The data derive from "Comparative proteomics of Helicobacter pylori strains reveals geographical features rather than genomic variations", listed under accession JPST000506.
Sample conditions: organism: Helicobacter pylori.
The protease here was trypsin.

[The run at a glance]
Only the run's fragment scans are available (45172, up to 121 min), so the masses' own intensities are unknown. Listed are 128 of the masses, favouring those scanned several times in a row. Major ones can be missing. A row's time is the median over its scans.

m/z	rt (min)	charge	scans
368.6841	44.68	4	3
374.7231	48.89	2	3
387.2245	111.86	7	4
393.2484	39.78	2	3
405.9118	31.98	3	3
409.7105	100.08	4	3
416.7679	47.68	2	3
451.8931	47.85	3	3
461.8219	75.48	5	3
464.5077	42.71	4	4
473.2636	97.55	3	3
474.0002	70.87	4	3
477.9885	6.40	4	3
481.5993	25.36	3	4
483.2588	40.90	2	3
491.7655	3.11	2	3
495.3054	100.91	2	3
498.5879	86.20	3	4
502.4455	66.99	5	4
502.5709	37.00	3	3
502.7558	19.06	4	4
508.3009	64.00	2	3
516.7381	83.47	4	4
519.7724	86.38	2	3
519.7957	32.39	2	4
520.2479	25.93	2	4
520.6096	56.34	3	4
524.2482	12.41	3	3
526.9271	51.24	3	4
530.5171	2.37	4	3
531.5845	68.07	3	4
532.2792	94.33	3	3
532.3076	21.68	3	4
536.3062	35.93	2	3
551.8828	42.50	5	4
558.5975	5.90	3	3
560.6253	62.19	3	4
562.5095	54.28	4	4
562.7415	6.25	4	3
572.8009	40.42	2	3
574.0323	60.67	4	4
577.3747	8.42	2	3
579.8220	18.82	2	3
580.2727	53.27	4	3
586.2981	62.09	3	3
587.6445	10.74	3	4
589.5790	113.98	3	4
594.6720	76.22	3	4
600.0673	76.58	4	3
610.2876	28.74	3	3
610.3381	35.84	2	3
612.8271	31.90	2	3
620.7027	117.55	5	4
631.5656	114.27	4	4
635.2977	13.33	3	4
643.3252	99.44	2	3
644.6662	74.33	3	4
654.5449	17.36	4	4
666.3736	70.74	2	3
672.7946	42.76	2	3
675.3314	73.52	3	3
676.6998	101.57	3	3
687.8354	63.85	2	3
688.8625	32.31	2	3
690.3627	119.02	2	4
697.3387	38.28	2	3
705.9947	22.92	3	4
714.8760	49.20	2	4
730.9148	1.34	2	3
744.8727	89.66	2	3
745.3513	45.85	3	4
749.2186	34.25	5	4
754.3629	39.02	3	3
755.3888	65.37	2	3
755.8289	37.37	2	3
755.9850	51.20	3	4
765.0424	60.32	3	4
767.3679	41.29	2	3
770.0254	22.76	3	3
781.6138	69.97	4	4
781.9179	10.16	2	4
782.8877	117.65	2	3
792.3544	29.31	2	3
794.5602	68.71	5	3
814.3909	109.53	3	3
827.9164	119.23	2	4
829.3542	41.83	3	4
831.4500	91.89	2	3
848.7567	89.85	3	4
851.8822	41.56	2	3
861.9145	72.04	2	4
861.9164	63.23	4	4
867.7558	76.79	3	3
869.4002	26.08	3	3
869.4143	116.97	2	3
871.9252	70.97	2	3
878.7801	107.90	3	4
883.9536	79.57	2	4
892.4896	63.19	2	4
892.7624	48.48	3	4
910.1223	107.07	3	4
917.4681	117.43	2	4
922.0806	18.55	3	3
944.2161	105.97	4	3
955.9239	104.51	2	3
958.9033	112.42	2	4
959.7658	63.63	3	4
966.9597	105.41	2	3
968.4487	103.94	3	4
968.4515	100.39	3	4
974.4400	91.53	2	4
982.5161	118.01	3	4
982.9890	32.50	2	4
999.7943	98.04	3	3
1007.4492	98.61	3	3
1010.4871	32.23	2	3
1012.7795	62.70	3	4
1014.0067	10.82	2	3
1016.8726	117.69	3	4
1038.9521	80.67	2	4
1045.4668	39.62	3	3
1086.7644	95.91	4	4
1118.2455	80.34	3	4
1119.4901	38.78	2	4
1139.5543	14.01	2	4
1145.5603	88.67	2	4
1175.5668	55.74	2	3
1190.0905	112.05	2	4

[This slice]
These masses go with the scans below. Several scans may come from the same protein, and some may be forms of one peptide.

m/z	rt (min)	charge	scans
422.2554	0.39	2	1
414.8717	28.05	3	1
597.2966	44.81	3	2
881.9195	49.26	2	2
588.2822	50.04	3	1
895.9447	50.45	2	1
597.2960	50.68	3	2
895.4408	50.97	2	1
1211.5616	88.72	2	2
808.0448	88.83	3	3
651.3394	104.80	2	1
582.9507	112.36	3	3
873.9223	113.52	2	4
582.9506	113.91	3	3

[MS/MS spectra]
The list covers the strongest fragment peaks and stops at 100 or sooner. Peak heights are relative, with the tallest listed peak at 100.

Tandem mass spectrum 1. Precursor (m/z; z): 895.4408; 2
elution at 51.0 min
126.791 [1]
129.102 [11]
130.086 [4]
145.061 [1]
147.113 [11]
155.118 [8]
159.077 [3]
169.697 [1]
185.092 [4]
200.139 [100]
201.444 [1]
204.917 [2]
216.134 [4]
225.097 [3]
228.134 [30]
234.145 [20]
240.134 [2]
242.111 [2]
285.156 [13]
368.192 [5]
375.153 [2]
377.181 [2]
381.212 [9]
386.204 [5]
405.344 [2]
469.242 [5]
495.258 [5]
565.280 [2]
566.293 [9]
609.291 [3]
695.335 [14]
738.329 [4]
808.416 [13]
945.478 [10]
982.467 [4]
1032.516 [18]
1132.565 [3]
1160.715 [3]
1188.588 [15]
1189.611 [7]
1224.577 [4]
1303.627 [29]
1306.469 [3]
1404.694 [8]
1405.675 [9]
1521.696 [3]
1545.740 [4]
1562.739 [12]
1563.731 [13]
Leading candidate: DISATNGVSHLEANFSK (prob. 99%)
From: a variant or close relative of Cag pathogenicity island protein (cagA, Q9RF16)
Peak annotations: 129.102 = y1-H2O, 130.086 = y1-NH3, 147.113 = y1, 216.134 = y2-H2O, 234.145 = y2, 381.212 = y3, 495.258 = y4, 566.293 = y5, 695.335 = y6, 808.416 = y7, 945.478 = y8, 982.467 = b10, 1032.516 = y9, 1188.588 = y11, 1224.577 = b12

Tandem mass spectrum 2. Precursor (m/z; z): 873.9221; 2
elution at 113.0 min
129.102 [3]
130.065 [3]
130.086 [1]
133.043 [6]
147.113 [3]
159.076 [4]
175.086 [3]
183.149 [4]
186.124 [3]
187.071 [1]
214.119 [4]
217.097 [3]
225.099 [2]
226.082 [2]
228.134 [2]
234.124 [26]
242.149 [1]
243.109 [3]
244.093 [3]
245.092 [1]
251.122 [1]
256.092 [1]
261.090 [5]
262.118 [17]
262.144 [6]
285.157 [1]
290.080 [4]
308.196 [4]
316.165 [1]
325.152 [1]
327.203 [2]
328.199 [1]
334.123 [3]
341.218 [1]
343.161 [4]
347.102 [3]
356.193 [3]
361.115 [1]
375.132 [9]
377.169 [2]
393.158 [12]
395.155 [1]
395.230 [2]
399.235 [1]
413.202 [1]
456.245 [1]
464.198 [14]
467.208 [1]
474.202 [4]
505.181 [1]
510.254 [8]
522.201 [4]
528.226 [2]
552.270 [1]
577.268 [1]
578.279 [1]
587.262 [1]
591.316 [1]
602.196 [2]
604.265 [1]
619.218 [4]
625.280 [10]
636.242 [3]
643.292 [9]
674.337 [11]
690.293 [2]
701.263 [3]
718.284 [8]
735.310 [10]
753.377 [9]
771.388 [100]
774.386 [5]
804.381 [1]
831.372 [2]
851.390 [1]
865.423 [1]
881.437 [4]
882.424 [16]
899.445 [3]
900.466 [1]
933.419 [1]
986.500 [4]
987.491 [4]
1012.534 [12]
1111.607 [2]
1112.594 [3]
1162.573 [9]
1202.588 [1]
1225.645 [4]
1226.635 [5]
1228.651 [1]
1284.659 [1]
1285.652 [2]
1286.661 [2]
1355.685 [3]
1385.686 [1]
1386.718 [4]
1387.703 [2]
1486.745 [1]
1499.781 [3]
Leading candidate: NFMENVIQPPISDDK (prob. 99%)
From: a variant or close relative of Cag pathogenicity island protein (cagA, Q9RF16)
Peak annotations: 129.102 = y1-H2O, 130.086 = y1-NH3, 147.113 = y1, 186.124 = NV-CO internal, 214.119 = NV internal, 226.082 = EN-H2O internal, 234.124 = a2, 242.149 = IQ internal, 244.093 = EN internal, 245.092 = b2-NH3, 261.090 = ME internal, 262.118 = b2, 262.144 = y2, 308.196 = PPI internal, 325.152 = ENV-H2O internal, 327.203 = NVI internal, 341.218 = VIQ internal, 343.161 = ENV internal, 375.132 = MEN internal, 377.169 = y3, 393.158 = b3, 395.230 = PPIS internal, 413.202 = PISD internal, 456.245 = ENVI internal, 464.198 = y4, 474.202 = MENV internal, 505.181 = b4-NH3, 510.254 = PPISD internal, 522.201 = b4, 528.226 = PISDD internal, 619.218 = b5-NH3, 625.280 = PPISDD internal, 636.242 = b5, 674.337 = y6, 718.284 = b6-NH3, 735.310 = b6, 753.377 = y7-H2O, 771.388 = y7, 831.372 = b7-NH3, 865.423 = prec-NH3²⁺, 881.437 = y8-H2O, 882.424 = y8-NH3, 899.445 = y8, 1012.534 = y9, 1111.607 = y10, 1225.645 = y11

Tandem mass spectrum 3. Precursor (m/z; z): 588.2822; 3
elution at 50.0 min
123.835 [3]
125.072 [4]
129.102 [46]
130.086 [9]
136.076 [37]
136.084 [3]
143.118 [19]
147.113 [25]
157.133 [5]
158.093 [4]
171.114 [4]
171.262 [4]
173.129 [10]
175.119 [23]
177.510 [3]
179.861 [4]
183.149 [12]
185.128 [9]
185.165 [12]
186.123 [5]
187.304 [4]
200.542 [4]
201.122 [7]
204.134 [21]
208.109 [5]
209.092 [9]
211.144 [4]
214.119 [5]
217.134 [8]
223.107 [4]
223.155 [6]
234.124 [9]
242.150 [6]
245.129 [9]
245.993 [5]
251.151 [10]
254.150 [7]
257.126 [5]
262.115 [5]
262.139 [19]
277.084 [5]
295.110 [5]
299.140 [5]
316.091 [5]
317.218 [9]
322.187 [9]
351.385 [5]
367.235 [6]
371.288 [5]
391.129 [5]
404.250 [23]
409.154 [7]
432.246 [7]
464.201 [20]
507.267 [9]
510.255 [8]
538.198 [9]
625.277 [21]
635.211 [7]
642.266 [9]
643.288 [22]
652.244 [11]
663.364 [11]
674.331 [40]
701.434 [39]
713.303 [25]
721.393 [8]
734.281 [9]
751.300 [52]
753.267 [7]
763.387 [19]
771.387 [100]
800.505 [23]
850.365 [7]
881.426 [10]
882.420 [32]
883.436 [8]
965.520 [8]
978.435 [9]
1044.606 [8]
Compared with scan 2, the neutral mass is about 16.00 Da heavier. Recurring here: scan 2's b2, y1, y2, y4, y6 and y7. Moved by the same mass: scan 2's b3 to 409.154, b4 to 538.198, b5 to 652.244, b6 to 751.300.
Leading candidate: NFM[Oxidation]ENVIQPPISDDK (prob. 98%)
From: a variant or close relative of Cag pathogenicity island protein (cagA, Q9RF16)
Peak annotations: 129.102 = y1-H2O, 130.086 = y1-NH3, 147.113 = y1, 234.124 = a2, 262.115 = b2, 262.139 = y2, 391.129 = M[Oxidation]EN internal, 409.154 = b3, 464.201 = y4, 510.255 = PPISD internal, 538.198 = b4, 635.211 = b5-NH3, 652.244 = b5, 674.331 = y6, 734.281 = b6-NH3, 751.300 = b6, 771.387 = y7, 881.426 = y8-H2O, 882.420 = y8-NH3

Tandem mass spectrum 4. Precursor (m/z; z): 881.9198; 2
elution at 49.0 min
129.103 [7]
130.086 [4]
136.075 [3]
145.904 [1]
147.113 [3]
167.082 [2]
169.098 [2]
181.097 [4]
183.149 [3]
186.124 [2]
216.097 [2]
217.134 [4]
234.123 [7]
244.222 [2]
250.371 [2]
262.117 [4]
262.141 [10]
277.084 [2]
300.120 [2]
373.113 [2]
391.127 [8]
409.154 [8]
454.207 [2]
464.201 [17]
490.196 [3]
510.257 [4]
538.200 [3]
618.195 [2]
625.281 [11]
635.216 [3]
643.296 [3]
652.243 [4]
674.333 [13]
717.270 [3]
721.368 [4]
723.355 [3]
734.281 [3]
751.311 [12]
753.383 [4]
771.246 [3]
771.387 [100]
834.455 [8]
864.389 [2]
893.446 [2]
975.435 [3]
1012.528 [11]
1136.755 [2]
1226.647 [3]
The same neutral mass as scan 3, at another charge. Shared peaks include scan 3's b4, b5, b6, y1, y2, y4, y6 and y7.
Leading candidate: NFM[Oxidation]ENVIQPPISDDK (prob. 99%)
From: a variant or close relative of Cag pathogenicity island protein (cagA, Q9RF16)
Peak annotations: 129.103 = y1-H2O, 130.086 = y1-NH3, 147.113 = y1, 234.123 = a2, 262.117 = b2, 262.141 = y2, 277.084 = M[Oxidation]E internal, 391.127 = M[Oxidation]EN internal, 409.154 = b3, 464.201 = y4, 490.196 = M[Oxidation]ENV internal, 510.257 = PPISD internal, 538.200 = b4, 625.281 = PPISDD internal, 635.216 = b5-NH3, 652.243 = b5, 674.333 = y6, 734.281 = b6-NH3, 751.311 = b6, 753.383 = y7-H2O, 771.387 = y7, 864.389 = b7, 975.435 = b8-NH3, 1012.528 = y9

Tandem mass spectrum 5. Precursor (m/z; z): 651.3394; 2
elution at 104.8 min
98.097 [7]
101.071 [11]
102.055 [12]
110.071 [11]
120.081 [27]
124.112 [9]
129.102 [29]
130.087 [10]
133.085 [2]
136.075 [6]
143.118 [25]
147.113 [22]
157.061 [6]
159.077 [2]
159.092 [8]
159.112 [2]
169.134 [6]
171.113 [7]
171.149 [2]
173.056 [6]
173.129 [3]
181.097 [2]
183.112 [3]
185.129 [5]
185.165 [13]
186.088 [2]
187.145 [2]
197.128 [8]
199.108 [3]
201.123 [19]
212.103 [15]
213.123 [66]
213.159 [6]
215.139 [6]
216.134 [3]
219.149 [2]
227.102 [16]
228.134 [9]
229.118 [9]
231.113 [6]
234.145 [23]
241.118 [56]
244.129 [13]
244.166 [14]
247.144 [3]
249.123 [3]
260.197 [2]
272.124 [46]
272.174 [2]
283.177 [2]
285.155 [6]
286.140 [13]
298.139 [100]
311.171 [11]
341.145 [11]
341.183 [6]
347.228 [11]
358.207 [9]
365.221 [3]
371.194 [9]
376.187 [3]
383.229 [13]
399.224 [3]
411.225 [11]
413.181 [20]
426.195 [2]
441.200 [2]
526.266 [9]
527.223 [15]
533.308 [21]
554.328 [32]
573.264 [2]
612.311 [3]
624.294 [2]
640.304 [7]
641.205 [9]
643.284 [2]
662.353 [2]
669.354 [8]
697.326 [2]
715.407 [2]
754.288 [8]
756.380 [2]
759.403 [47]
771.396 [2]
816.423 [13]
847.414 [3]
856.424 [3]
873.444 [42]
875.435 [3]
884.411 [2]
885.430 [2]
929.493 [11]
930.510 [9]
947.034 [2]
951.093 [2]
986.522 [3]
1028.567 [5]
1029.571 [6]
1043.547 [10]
Leading candidate: DLSINPEWISK (prob. 99%)
From: a variant or close relative of Cag pathogenicity island protein (cagA, Q9RF16)
Peak annotations: 102.055 = E immonium, 129.102 = y1-H2O, 130.087 = y1-NH3, 147.113 = y1, 159.092 = W immonium, 201.123 = a2, 216.134 = y2-H2O, 229.118 = b2, 234.145 = y2, 298.139 = b3-H2O, 341.145 = NPE internal, 347.228 = y3, 411.225 = b4-H2O, 413.181 = PEW internal, 526.266 = PEWI internal, 527.223 = NPEW internal, 533.308 = y4, 662.353 = y5, 759.403 = y6, 856.424 = y7-NH3, 873.444 = y7, 986.522 = y8

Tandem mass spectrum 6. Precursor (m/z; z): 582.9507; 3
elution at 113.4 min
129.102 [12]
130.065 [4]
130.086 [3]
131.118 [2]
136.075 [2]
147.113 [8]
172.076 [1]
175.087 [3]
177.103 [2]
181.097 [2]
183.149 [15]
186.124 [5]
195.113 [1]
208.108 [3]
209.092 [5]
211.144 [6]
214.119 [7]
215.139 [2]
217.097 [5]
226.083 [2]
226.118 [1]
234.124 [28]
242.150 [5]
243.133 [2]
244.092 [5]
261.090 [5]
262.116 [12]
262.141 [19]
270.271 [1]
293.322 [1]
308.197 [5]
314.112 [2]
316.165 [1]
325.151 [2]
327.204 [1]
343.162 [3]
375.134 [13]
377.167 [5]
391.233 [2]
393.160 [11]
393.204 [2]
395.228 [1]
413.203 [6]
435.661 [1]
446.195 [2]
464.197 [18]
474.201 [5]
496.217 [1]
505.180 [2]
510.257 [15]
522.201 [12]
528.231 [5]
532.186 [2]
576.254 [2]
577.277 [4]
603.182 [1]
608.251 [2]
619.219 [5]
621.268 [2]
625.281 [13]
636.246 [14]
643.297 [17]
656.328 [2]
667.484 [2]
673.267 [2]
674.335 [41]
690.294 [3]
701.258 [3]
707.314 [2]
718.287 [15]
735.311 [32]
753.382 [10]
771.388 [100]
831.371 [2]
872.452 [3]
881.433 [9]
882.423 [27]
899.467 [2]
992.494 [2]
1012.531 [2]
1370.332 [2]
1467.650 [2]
Same neutral mass as scan 2, in a different charge state and at about the same time. Shared peaks include that scan's b6, y1, y2, y3, y4, y6, y7 and y9.
Leading candidate: NFMENVIQPPISDDK (prob. 99%)
From: a variant or close relative of Cag pathogenicity island protein (cagA, Q9RF16)
Peak annotations: 129.102 = y1-H2O, 130.086 = y1-NH3, 147.113 = y1, 183.149 = PI-CO internal, 186.124 = NV-CO internal, 195.113 = PP internal, 211.144 = PI internal, 214.119 = NV internal, 226.083 = EN-H2O internal, 226.118 = QP internal, 234.124 = a2, 242.150 = IQ internal, 244.092 = EN internal, 261.090 = ME internal, 262.116 = b2, 262.141 = y2, 308.197 = PPI internal, 325.151 = ENV-H2O internal, 327.204 = NVI internal, 343.162 = ENV internal, 375.134 = MEN internal, 377.167 = y3, 393.160 = b3, 395.228 = PPIS internal, 413.203 = PISD internal, 464.197 = y4, 474.201 = MENV internal, 505.180 = b4-NH3, 510.257 = PPISD internal, 522.201 = b4, 528.231 = PISDD internal, 577.277 = y5, 608.251 = a5, 619.219 = b5-NH3, 625.281 = PPISDD internal, 636.246 = b5, 656.328 = y6-H2O, 674.335 = y6, 707.314 = a6, 718.287 = b6-NH3, 735.311 = b6, 753.382 = y7-H2O, 771.388 = y7, 831.371 = b7-NH3, 881.433 = y8-H2O, 882.423 = y8-NH3, 1012.531 = y9

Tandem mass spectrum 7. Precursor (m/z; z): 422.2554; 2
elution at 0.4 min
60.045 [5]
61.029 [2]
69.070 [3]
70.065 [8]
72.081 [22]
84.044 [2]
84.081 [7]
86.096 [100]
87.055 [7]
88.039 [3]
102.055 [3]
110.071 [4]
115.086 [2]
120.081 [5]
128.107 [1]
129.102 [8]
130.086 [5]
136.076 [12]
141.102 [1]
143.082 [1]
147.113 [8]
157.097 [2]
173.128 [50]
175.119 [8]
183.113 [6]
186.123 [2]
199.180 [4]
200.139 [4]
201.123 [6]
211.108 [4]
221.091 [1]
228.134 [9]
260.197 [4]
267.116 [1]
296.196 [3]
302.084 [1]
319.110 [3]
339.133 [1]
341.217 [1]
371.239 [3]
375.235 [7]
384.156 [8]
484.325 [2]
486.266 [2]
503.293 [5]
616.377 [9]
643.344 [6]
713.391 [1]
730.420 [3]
Leading candidate: INIQSIR (prob. 50%); LNLQSLR (prob. 50%)
Mass alone cannot separate the I and L versions.
From: a variant or close relative of Cag pathogenicity island protein (cagA, Q9RF16)
Peak annotations under the best match: 60.045 = S immonium, 84.044 = Q-NH3 immonium, 86.096 = L/I immonium, 87.055 = N immonium, 173.128 = SI-CO internal, 175.119 = y1, 183.113 = SI-H2O internal, 200.139 = a2, 201.123 = SI internal, 211.108 = b2-NH3, 228.134 = b2, 341.217 = b3, 375.235 = y3, 486.266 = y4-NH3, 503.293 = y4, 616.377 = y5, 713.391 = y6-NH3, 730.420 = y6

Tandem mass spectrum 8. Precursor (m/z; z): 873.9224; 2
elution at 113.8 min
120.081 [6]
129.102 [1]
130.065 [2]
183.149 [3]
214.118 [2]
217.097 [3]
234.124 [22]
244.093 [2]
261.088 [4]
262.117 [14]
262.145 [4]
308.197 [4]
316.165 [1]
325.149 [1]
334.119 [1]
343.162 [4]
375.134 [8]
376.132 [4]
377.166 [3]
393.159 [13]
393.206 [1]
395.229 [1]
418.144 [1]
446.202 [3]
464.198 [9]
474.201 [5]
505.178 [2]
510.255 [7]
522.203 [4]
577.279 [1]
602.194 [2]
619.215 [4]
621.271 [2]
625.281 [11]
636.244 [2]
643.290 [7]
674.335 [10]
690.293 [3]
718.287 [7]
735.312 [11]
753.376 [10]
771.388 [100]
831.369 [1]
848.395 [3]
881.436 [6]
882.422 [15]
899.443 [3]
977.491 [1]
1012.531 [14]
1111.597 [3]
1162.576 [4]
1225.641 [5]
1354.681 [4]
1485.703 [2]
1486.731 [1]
The same neutral mass as scan 6, in a different charge state and at about the same time. Shared peaks include that scan's b5, b6, y3, y4, y5, y6, y7 and y9.
Leading candidate: NFMENVIQPPISDDK (prob. 99%)
From: a variant or close relative of Cag pathogenicity island protein (cagA, Q9RF16)
Peak annotations: 120.081 = F immonium, 129.102 = y1-H2O, 214.118 = NV internal, 234.124 = a2, 244.093 = EN internal, 261.088 = ME internal, 262.117 = b2, 308.197 = PPI internal, 325.149 = ENV-H2O internal, 343.162 = ENV internal, 375.134 = MEN internal, 376.132 = b3-NH3, 377.166 = y3, 393.159 = b3, 395.229 = PPIS internal, 464.198 = y4, 474.201 = MENV internal, 505.178 = b4-NH3, 510.255 = PPISD internal, 522.203 = b4, 577.279 = y5, 619.215 = b5-NH3, 625.281 = PPISDD internal, 636.244 = b5, 674.335 = y6, 718.287 = b6-NH3, 735.312 = b6, 753.376 = y7-H2O, 771.388 = y7, 831.369 = b7-NH3, 848.395 = b7, 881.436 = y8-H2O, 882.422 = y8-NH3, 899.443 = y8, 1012.531 = y9, 1111.597 = y10, 1225.641 = y11, 1354.681 = y12, 1485.703 = b13

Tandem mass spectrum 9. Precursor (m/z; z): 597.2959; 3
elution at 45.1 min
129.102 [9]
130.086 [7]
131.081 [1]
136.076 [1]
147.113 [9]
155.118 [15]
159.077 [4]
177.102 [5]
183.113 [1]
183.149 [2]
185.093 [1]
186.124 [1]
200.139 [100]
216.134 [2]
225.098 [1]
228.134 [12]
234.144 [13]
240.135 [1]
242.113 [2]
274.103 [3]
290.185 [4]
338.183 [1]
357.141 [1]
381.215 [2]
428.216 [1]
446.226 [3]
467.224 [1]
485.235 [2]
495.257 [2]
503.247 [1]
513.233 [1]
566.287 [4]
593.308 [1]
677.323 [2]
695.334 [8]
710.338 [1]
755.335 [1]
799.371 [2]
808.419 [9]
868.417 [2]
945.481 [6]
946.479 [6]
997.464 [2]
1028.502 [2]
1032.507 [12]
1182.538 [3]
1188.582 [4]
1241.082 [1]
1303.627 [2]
The same neutral mass as scan 1, at another charge, but 6 min earlier. Shared peaks include that scan's y3, y4, y5, y6, y7, y8, y9 and y11.
Leading candidate: DISATNGVSHLEANFSK (prob. 99%)
From: a variant or close relative of Cag pathogenicity island protein (cagA, Q9RF16)
Peak annotations: 129.102 = y1-H2O, 130.086 = y1-NH3, 147.113 = y1, 216.134 = y2-H2O, 234.144 = y2, 338.183 = SHL internal, 381.215 = y3, 428.216 = LEAN internal, 467.224 = SHLE internal, 495.257 = y4, 566.287 = y5, 677.323 = y6-H2O, 695.334 = y6, 808.419 = y7, 945.481 = y8, 946.479 = y8 isotope, 1032.507 = y9, 1188.582 = y11

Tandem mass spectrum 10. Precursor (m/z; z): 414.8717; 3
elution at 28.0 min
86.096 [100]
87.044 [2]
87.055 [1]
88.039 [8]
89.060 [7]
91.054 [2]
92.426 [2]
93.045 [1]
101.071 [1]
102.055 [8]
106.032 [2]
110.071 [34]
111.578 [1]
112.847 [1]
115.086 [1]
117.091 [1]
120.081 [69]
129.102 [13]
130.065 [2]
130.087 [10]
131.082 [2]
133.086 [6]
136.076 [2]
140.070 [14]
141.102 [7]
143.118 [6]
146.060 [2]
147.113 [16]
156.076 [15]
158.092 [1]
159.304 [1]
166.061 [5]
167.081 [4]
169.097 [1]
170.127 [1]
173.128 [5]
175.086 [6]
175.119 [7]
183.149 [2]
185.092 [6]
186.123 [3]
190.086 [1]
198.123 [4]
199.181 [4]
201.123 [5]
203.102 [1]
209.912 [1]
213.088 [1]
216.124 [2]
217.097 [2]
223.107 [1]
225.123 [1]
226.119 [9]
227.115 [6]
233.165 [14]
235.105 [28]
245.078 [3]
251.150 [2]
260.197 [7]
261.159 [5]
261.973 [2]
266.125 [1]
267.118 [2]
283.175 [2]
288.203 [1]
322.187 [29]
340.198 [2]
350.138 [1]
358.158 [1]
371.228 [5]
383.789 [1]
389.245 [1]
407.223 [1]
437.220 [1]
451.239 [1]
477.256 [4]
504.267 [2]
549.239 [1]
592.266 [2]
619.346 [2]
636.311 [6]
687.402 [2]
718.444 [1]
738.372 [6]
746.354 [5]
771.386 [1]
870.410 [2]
Leading candidate: DFNKSFDELK (prob. 85%)
From: a variant or close relative of Cag pathogenicity island protein (cagA, Q9RF16)
Peak annotations: 86.096 = L/I immonium, 87.055 = N immonium, 88.039 = a1, 102.055 = E immonium, 120.081 = F immonium, 129.102 = y1-H2O, 130.087 = y1-NH3, 147.113 = y1, 235.105 = a2, 245.078 = DE internal, 260.197 = y2, 371.228 = y3-H2O, 389.245 = y3, 504.267 = y4, 592.266 = b5, 738.372 = y6

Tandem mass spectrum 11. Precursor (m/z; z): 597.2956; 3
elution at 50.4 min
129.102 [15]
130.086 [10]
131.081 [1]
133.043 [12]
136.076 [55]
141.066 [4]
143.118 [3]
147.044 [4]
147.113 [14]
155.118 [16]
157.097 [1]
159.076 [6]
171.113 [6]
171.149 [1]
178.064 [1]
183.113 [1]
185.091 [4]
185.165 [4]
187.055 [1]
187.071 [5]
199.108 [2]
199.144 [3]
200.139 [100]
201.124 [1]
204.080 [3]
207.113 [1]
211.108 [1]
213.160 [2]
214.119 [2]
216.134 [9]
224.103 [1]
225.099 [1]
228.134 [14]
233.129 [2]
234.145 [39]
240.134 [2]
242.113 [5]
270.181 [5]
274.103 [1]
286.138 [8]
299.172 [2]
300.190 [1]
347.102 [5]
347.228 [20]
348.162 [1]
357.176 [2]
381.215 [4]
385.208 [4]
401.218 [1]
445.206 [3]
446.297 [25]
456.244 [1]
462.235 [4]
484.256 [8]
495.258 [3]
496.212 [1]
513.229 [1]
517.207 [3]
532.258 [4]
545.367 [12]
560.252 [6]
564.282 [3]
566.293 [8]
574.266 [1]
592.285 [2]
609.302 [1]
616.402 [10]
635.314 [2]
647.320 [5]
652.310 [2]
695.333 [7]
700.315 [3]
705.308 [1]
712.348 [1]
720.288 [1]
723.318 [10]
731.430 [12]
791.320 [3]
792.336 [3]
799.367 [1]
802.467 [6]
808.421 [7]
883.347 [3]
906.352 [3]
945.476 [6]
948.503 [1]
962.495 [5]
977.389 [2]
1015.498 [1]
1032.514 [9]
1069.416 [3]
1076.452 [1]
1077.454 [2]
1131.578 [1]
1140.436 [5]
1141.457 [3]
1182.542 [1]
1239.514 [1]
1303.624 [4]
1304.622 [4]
The same precursor as scan 9, but 5 min later. The peaks in common include scan 9's y2, y3, y4, y5, y6, y7, y8 and y9.
Leading candidate: DISATNGVSHLEANFSK (prob. 99%)
From: a variant or close relative of Cag pathogenicity island protein (cagA, Q9RF16)
Peak annotations: 129.102 = y1-H2O, 130.086 = y1-NH3, 147.113 = y1, 201.124 = a2, 211.108 = b2-H2O, 216.134 = y2-H2O, 234.145 = y2, 381.215 = y3, 495.258 = y4, 566.293 = y5, 695.333 = y6, 808.421 = y7, 945.476 = y8, 1015.498 = y9-NH3, 1032.514 = y9, 1131.578 = y10

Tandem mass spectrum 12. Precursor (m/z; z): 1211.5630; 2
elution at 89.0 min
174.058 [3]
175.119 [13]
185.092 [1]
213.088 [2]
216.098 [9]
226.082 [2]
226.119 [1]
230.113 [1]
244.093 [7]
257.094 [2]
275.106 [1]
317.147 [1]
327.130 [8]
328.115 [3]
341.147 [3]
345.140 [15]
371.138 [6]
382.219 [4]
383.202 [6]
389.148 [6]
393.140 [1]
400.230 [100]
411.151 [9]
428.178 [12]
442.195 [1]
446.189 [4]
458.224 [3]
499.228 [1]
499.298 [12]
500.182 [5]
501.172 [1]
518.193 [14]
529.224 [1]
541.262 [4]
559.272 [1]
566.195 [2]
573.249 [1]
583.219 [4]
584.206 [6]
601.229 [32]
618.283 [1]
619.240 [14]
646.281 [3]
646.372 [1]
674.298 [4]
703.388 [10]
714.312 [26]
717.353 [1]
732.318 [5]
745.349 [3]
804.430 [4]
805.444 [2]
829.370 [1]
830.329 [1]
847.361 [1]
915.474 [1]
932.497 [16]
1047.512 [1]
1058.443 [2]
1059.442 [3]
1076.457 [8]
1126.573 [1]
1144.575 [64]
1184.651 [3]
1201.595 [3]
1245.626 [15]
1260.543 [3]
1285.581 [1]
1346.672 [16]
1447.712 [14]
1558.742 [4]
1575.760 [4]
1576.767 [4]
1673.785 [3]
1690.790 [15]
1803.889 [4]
Leading candidate: [Acetyl]-MTNETIDQTTTPDQTGFVPQR (prob. 99%)
From: Cag pathogenicity island protein (cagA, Q9RF16)
Peak annotations: 174.058 = b1, 175.119 = y1, 185.092 = PD-CO internal, 213.088 = PD internal, 216.098 = TN internal, 226.082 = NE-H2O internal, 226.119 = PQ internal, 230.113 = QT internal, 244.093 = NE internal, 257.094 = b2-H2O, 275.106 = b2, 327.130 = TNE-H2O internal, 341.147 = PDQ internal, 345.140 = TNE internal, 371.138 = b3-H2O, 382.219 = y3-H2O, 383.202 = y3-NH3, 389.148 = b3, 400.230 = y3, 442.195 = TPDQ internal, 446.189 = TNET internal, 458.224 = NETI internal, 499.298 = y4, 500.182 = b4-H2O, 501.172 = b4-NH3, 518.193 = b4, 601.229 = b5-H2O, 619.240 = b5, 646.281 = PDQTGF internal, 646.372 = y5, 703.388 = y6, 714.312 = b6-H2O, 732.318 = b6, 804.430 = y7, 830.329 = b7-NH3, 847.361 = b7, 915.474 = y8-NH3, 932.497 = y8, 1047.512 = y9, 1058.443 = b9-H2O, 1059.442 = b9-NH3, 1076.457 = b9, 1126.573 = y10-H2O, 1144.575 = y10, 1245.626 = y11, 1260.543 = b11-H2O, 1346.672 = y12, 1447.712 = y13, 1558.742 = y14-NH3, 1575.760 = y14, 1576.767 = y14 isotope, 1673.785 = y15-NH3, 1690.790 = y15, 1803.889 = y16

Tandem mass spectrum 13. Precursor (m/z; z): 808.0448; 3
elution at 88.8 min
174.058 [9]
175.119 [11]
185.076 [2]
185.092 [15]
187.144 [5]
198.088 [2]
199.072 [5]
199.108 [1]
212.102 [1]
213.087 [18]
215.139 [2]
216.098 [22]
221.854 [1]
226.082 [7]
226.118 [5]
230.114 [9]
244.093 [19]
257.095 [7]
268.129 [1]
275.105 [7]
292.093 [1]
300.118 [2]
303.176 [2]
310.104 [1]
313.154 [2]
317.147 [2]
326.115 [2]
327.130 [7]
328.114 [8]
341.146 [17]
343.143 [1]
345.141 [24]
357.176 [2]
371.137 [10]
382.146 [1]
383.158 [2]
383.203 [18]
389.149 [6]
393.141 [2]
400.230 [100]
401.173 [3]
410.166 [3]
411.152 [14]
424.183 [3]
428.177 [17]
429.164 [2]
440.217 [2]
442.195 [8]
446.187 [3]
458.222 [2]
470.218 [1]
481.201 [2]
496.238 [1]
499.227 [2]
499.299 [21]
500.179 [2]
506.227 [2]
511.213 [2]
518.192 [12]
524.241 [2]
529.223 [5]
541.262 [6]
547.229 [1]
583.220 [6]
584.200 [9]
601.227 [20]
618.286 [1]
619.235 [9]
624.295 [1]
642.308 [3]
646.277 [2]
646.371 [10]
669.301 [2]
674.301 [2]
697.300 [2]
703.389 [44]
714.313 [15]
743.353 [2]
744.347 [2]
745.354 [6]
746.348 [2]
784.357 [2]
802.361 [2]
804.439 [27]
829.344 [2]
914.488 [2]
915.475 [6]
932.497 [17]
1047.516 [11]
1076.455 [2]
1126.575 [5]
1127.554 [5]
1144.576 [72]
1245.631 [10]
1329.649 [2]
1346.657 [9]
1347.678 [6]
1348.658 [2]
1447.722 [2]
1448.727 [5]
Same neutral mass as scan 12, in a different charge state and at about the same time. The peaks in common include scan 12's y6, y7, y8, y9, y10, y11, y12 and y13.
Leading candidate: [Acetyl]-MTNETIDQTTTPDQTGFVPQR (prob. 99%)
From: Cag pathogenicity island protein (cagA, Q9RF16)
Peak annotations: 174.058 = b1, 175.119 = y1, 185.092 = PD-CO internal, 187.144 = TI-CO internal, 198.088 = TN-H2O internal, 199.108 = TP internal, 212.102 = QT-H2O internal, 213.087 = PD internal, 215.139 = TI internal, 216.098 = TN internal, 226.082 = NE-H2O internal, 226.118 = PQ internal, 230.114 = QT internal, 244.093 = NE internal, 257.095 = b2-H2O, 275.105 = b2, 303.176 = y2, 327.130 = TNE-H2O internal, 341.146 = PDQ internal, 345.141 = TNE internal, 357.176 = IDQ internal, 371.137 = b3-H2O, 383.203 = y3-NH3, 389.149 = b3, 400.230 = y3, 442.195 = TPDQ internal, 446.187 = TNET internal, 458.222 = NETI internal, 499.299 = y4, 500.179 = b4-H2O, 518.192 = b4, 601.227 = b5-H2O, 619.235 = b5, 646.371 = y5, 703.389 = y6, 714.313 = b6-H2O, 802.361 = prec-NH3³⁺, 804.439 = y7, 829.344 = b7-H2O, 914.488 = y8-H2O, 915.475 = y8-NH3, 932.497 = y8, 1047.516 = y9, 1076.455 = b9, 1126.575 = y10-H2O, 1127.554 = y10-NH3, 1144.576 = y10, 1245.631 = y11, 1329.649 = y12-NH3, 1346.657 = y12, 1447.722 = y13

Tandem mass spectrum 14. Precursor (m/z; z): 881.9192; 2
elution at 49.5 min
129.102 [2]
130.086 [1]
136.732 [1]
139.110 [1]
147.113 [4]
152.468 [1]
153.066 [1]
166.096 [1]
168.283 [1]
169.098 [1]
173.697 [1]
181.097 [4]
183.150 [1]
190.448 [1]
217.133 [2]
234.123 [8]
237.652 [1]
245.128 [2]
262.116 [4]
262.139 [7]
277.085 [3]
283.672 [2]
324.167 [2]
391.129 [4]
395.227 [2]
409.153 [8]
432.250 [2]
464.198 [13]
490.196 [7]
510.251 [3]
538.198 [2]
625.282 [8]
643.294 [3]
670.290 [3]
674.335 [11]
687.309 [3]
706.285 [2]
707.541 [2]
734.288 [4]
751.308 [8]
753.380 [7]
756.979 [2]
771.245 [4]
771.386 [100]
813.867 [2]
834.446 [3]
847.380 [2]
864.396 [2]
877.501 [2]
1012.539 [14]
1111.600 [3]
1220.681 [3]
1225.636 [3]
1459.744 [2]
The same neutral mass as scan 3, at another charge and at about the same time. Recurring here: that scan's b3, b4, b6, y1, y2, y4, y6 and y7.
Leading candidate: NFM[Oxidation]ENVIQPPISDDK (prob. 99%)
From: a variant or close relative of Cag pathogenicity island protein (cagA, Q9RF16)
Peak annotations: 129.102 = y1-H2O, 130.086 = y1-NH3, 147.113 = y1, 234.123 = a2, 262.116 = b2, 262.139 = y2, 277.085 = M[Oxidation]E internal, 391.129 = M[Oxidation]EN internal, 395.227 = PPIS internal, 409.153 = b3, 464.198 = y4, 490.196 = M[Oxidation]ENV internal, 538.198 = b4, 625.282 = PPISDD internal, 674.335 = y6, 687.309 = b6-CH4SO, 734.288 = b6-NH3, 751.308 = b6, 753.380 = y7-H2O, 771.386 = y7, 864.396 = b7, 1012.539 = y9, 1111.600 = y10, 1225.636 = y11

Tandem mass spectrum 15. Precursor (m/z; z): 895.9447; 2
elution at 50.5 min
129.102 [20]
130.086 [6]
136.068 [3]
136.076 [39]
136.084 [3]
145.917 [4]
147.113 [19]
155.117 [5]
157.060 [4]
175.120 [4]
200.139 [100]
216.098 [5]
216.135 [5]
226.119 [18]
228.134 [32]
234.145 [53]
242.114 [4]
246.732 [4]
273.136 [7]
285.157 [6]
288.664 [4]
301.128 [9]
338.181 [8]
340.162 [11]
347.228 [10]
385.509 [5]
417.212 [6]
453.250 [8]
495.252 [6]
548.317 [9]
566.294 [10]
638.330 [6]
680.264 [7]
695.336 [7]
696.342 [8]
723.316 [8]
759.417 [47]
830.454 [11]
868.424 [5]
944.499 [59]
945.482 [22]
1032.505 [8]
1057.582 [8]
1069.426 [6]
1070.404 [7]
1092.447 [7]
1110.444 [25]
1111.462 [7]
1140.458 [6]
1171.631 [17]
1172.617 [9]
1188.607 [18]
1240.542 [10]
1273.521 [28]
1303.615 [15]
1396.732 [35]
Leading candidate: DISATNGVSHLEANFSK at M+1 (prob. 65%); DISATN[Deamidated]GVSHLEANFSK (prob. 30%)
Deamidation and a 13C precursor both add about 1 Da.
From: a variant or close relative of Cag pathogenicity island protein (cagA, Q9RF16)
Peak annotations under the best match: 129.102 = y1-H2O, 130.086 = y1-NH3, 147.113 = y1, 216.135 = y2-H2O, 234.145 = y2, 338.181 = SHL internal, 495.252 = y4, 566.294 = y5, 695.336 = y6, 696.342 = y6 isotope, 945.482 = y8, 1032.505 = y9, 1188.607 = y11

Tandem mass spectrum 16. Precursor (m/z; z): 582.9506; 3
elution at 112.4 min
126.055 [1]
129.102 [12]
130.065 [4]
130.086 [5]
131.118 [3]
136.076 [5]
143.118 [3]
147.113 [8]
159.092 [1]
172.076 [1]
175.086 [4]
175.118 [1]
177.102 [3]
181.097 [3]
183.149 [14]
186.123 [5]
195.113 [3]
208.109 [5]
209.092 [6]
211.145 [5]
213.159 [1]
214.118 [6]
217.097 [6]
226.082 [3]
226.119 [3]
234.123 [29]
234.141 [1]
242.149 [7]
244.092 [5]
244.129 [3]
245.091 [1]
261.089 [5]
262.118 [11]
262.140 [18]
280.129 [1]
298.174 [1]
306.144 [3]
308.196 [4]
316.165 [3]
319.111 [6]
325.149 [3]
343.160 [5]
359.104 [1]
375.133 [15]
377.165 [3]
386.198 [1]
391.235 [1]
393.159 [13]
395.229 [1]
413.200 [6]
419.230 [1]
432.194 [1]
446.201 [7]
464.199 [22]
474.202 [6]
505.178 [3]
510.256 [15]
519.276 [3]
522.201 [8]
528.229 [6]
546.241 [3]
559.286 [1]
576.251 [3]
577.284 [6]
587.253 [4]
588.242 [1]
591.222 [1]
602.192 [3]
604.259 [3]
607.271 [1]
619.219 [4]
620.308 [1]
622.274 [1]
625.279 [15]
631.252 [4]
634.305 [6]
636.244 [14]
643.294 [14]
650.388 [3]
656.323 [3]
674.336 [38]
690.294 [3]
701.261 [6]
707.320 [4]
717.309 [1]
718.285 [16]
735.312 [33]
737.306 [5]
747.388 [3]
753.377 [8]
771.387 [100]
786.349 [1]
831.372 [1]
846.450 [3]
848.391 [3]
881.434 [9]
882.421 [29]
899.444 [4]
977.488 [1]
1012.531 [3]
Same neutral mass as scan 8, at another charge. Recurring here: that scan's b7, y3, y4, y5, y6, y7, y8 and y9.
Leading candidate: NFMENVIQPPISDDK (prob. 99%)
From: a variant or close relative of Cag pathogenicity island protein (cagA, Q9RF16)
Peak annotations: 129.102 = y1-H2O, 130.086 = y1-NH3, 147.113 = y1, 183.149 = PI-CO internal, 186.123 = NV-CO internal, 195.113 = PP internal, 211.145 = PI internal, 213.159 = VI internal, 214.118 = NV internal, 226.082 = EN-H2O internal, 226.119 = QP internal, 234.123 = a2, 242.149 = IQ internal, 244.092 = EN internal, 244.129 = y2-H2O, 245.091 = b2-NH3, 261.089 = ME internal, 262.118 = b2, 262.140 = y2, 298.174 = PIS internal, 308.196 = PPI internal, 325.149 = ENV-H2O internal, 343.160 = ENV internal, 375.133 = MEN internal, 377.165 = y3, 386.198 = y7²⁺, 393.159 = b3, 395.229 = PPIS internal, 413.200 = PISD internal, 464.199 = y4, 474.202 = MENV internal, 505.178 = b4-NH3, 510.256 = PPISD internal, 522.201 = b4, 528.229 = PISDD internal, 577.284 = y5, 619.219 = b5-NH3, 625.279 = PPISDD internal, 636.244 = b5, 656.323 = y6-H2O, 674.336 = y6, 707.320 = a6, 718.285 = b6-NH3, 735.312 = b6, 753.377 = y7-H2O, 771.387 = y7, 831.372 = b7-NH3, 848.391 = b7, 881.434 = y8-H2O, 882.421 = y8-NH3, 899.444 = y8, 1012.531 = y9

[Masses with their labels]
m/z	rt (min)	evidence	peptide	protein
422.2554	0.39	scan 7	INIQSIR (I or L uncertain)	a variant or close relative of cagA
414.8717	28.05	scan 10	DFNKSFDELK	a variant or close relative of cagA
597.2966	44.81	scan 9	DISATNGVSHLEANFSK	a variant or close relative of cagA
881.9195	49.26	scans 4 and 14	NFM[Oxidation]ENVIQPPISDDK	a variant or close relative of cagA
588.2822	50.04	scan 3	NFM[Oxidation]ENVIQPPISDDK	a variant or close relative of cagA
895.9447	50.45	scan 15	DISATNGVSHLEANFSK at M+1 (uncertain)	a variant or close relative of cagA
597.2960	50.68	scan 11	DISATNGVSHLEANFSK	a variant or close relative of cagA
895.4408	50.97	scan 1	DISATNGVSHLEANFSK	a variant or close relative of cagA
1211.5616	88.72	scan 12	[Acetyl]-MTNETIDQTTTPDQTGFVPQR	cagA
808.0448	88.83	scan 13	[Acetyl]-MTNETIDQTTTPDQTGFVPQR	cagA
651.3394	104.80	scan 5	DLSINPEWISK	a variant or close relative of cagA
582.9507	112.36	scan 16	NFMENVIQPPISDDK	a variant or close relative of cagA
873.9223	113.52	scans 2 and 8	NFMENVIQPPISDDK	a variant or close relative of cagA
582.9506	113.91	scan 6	NFMENVIQPPISDDK	a variant or close relative of cagA

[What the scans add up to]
- Scans 1, 2, 3, 4, 5, 6, 7, 8, 9, 10, 11, 12, 13, 14, 15 and 16: 6 peptides of Cag pathogenicity island protein (cagA, Q9RF16) or of its close relatives.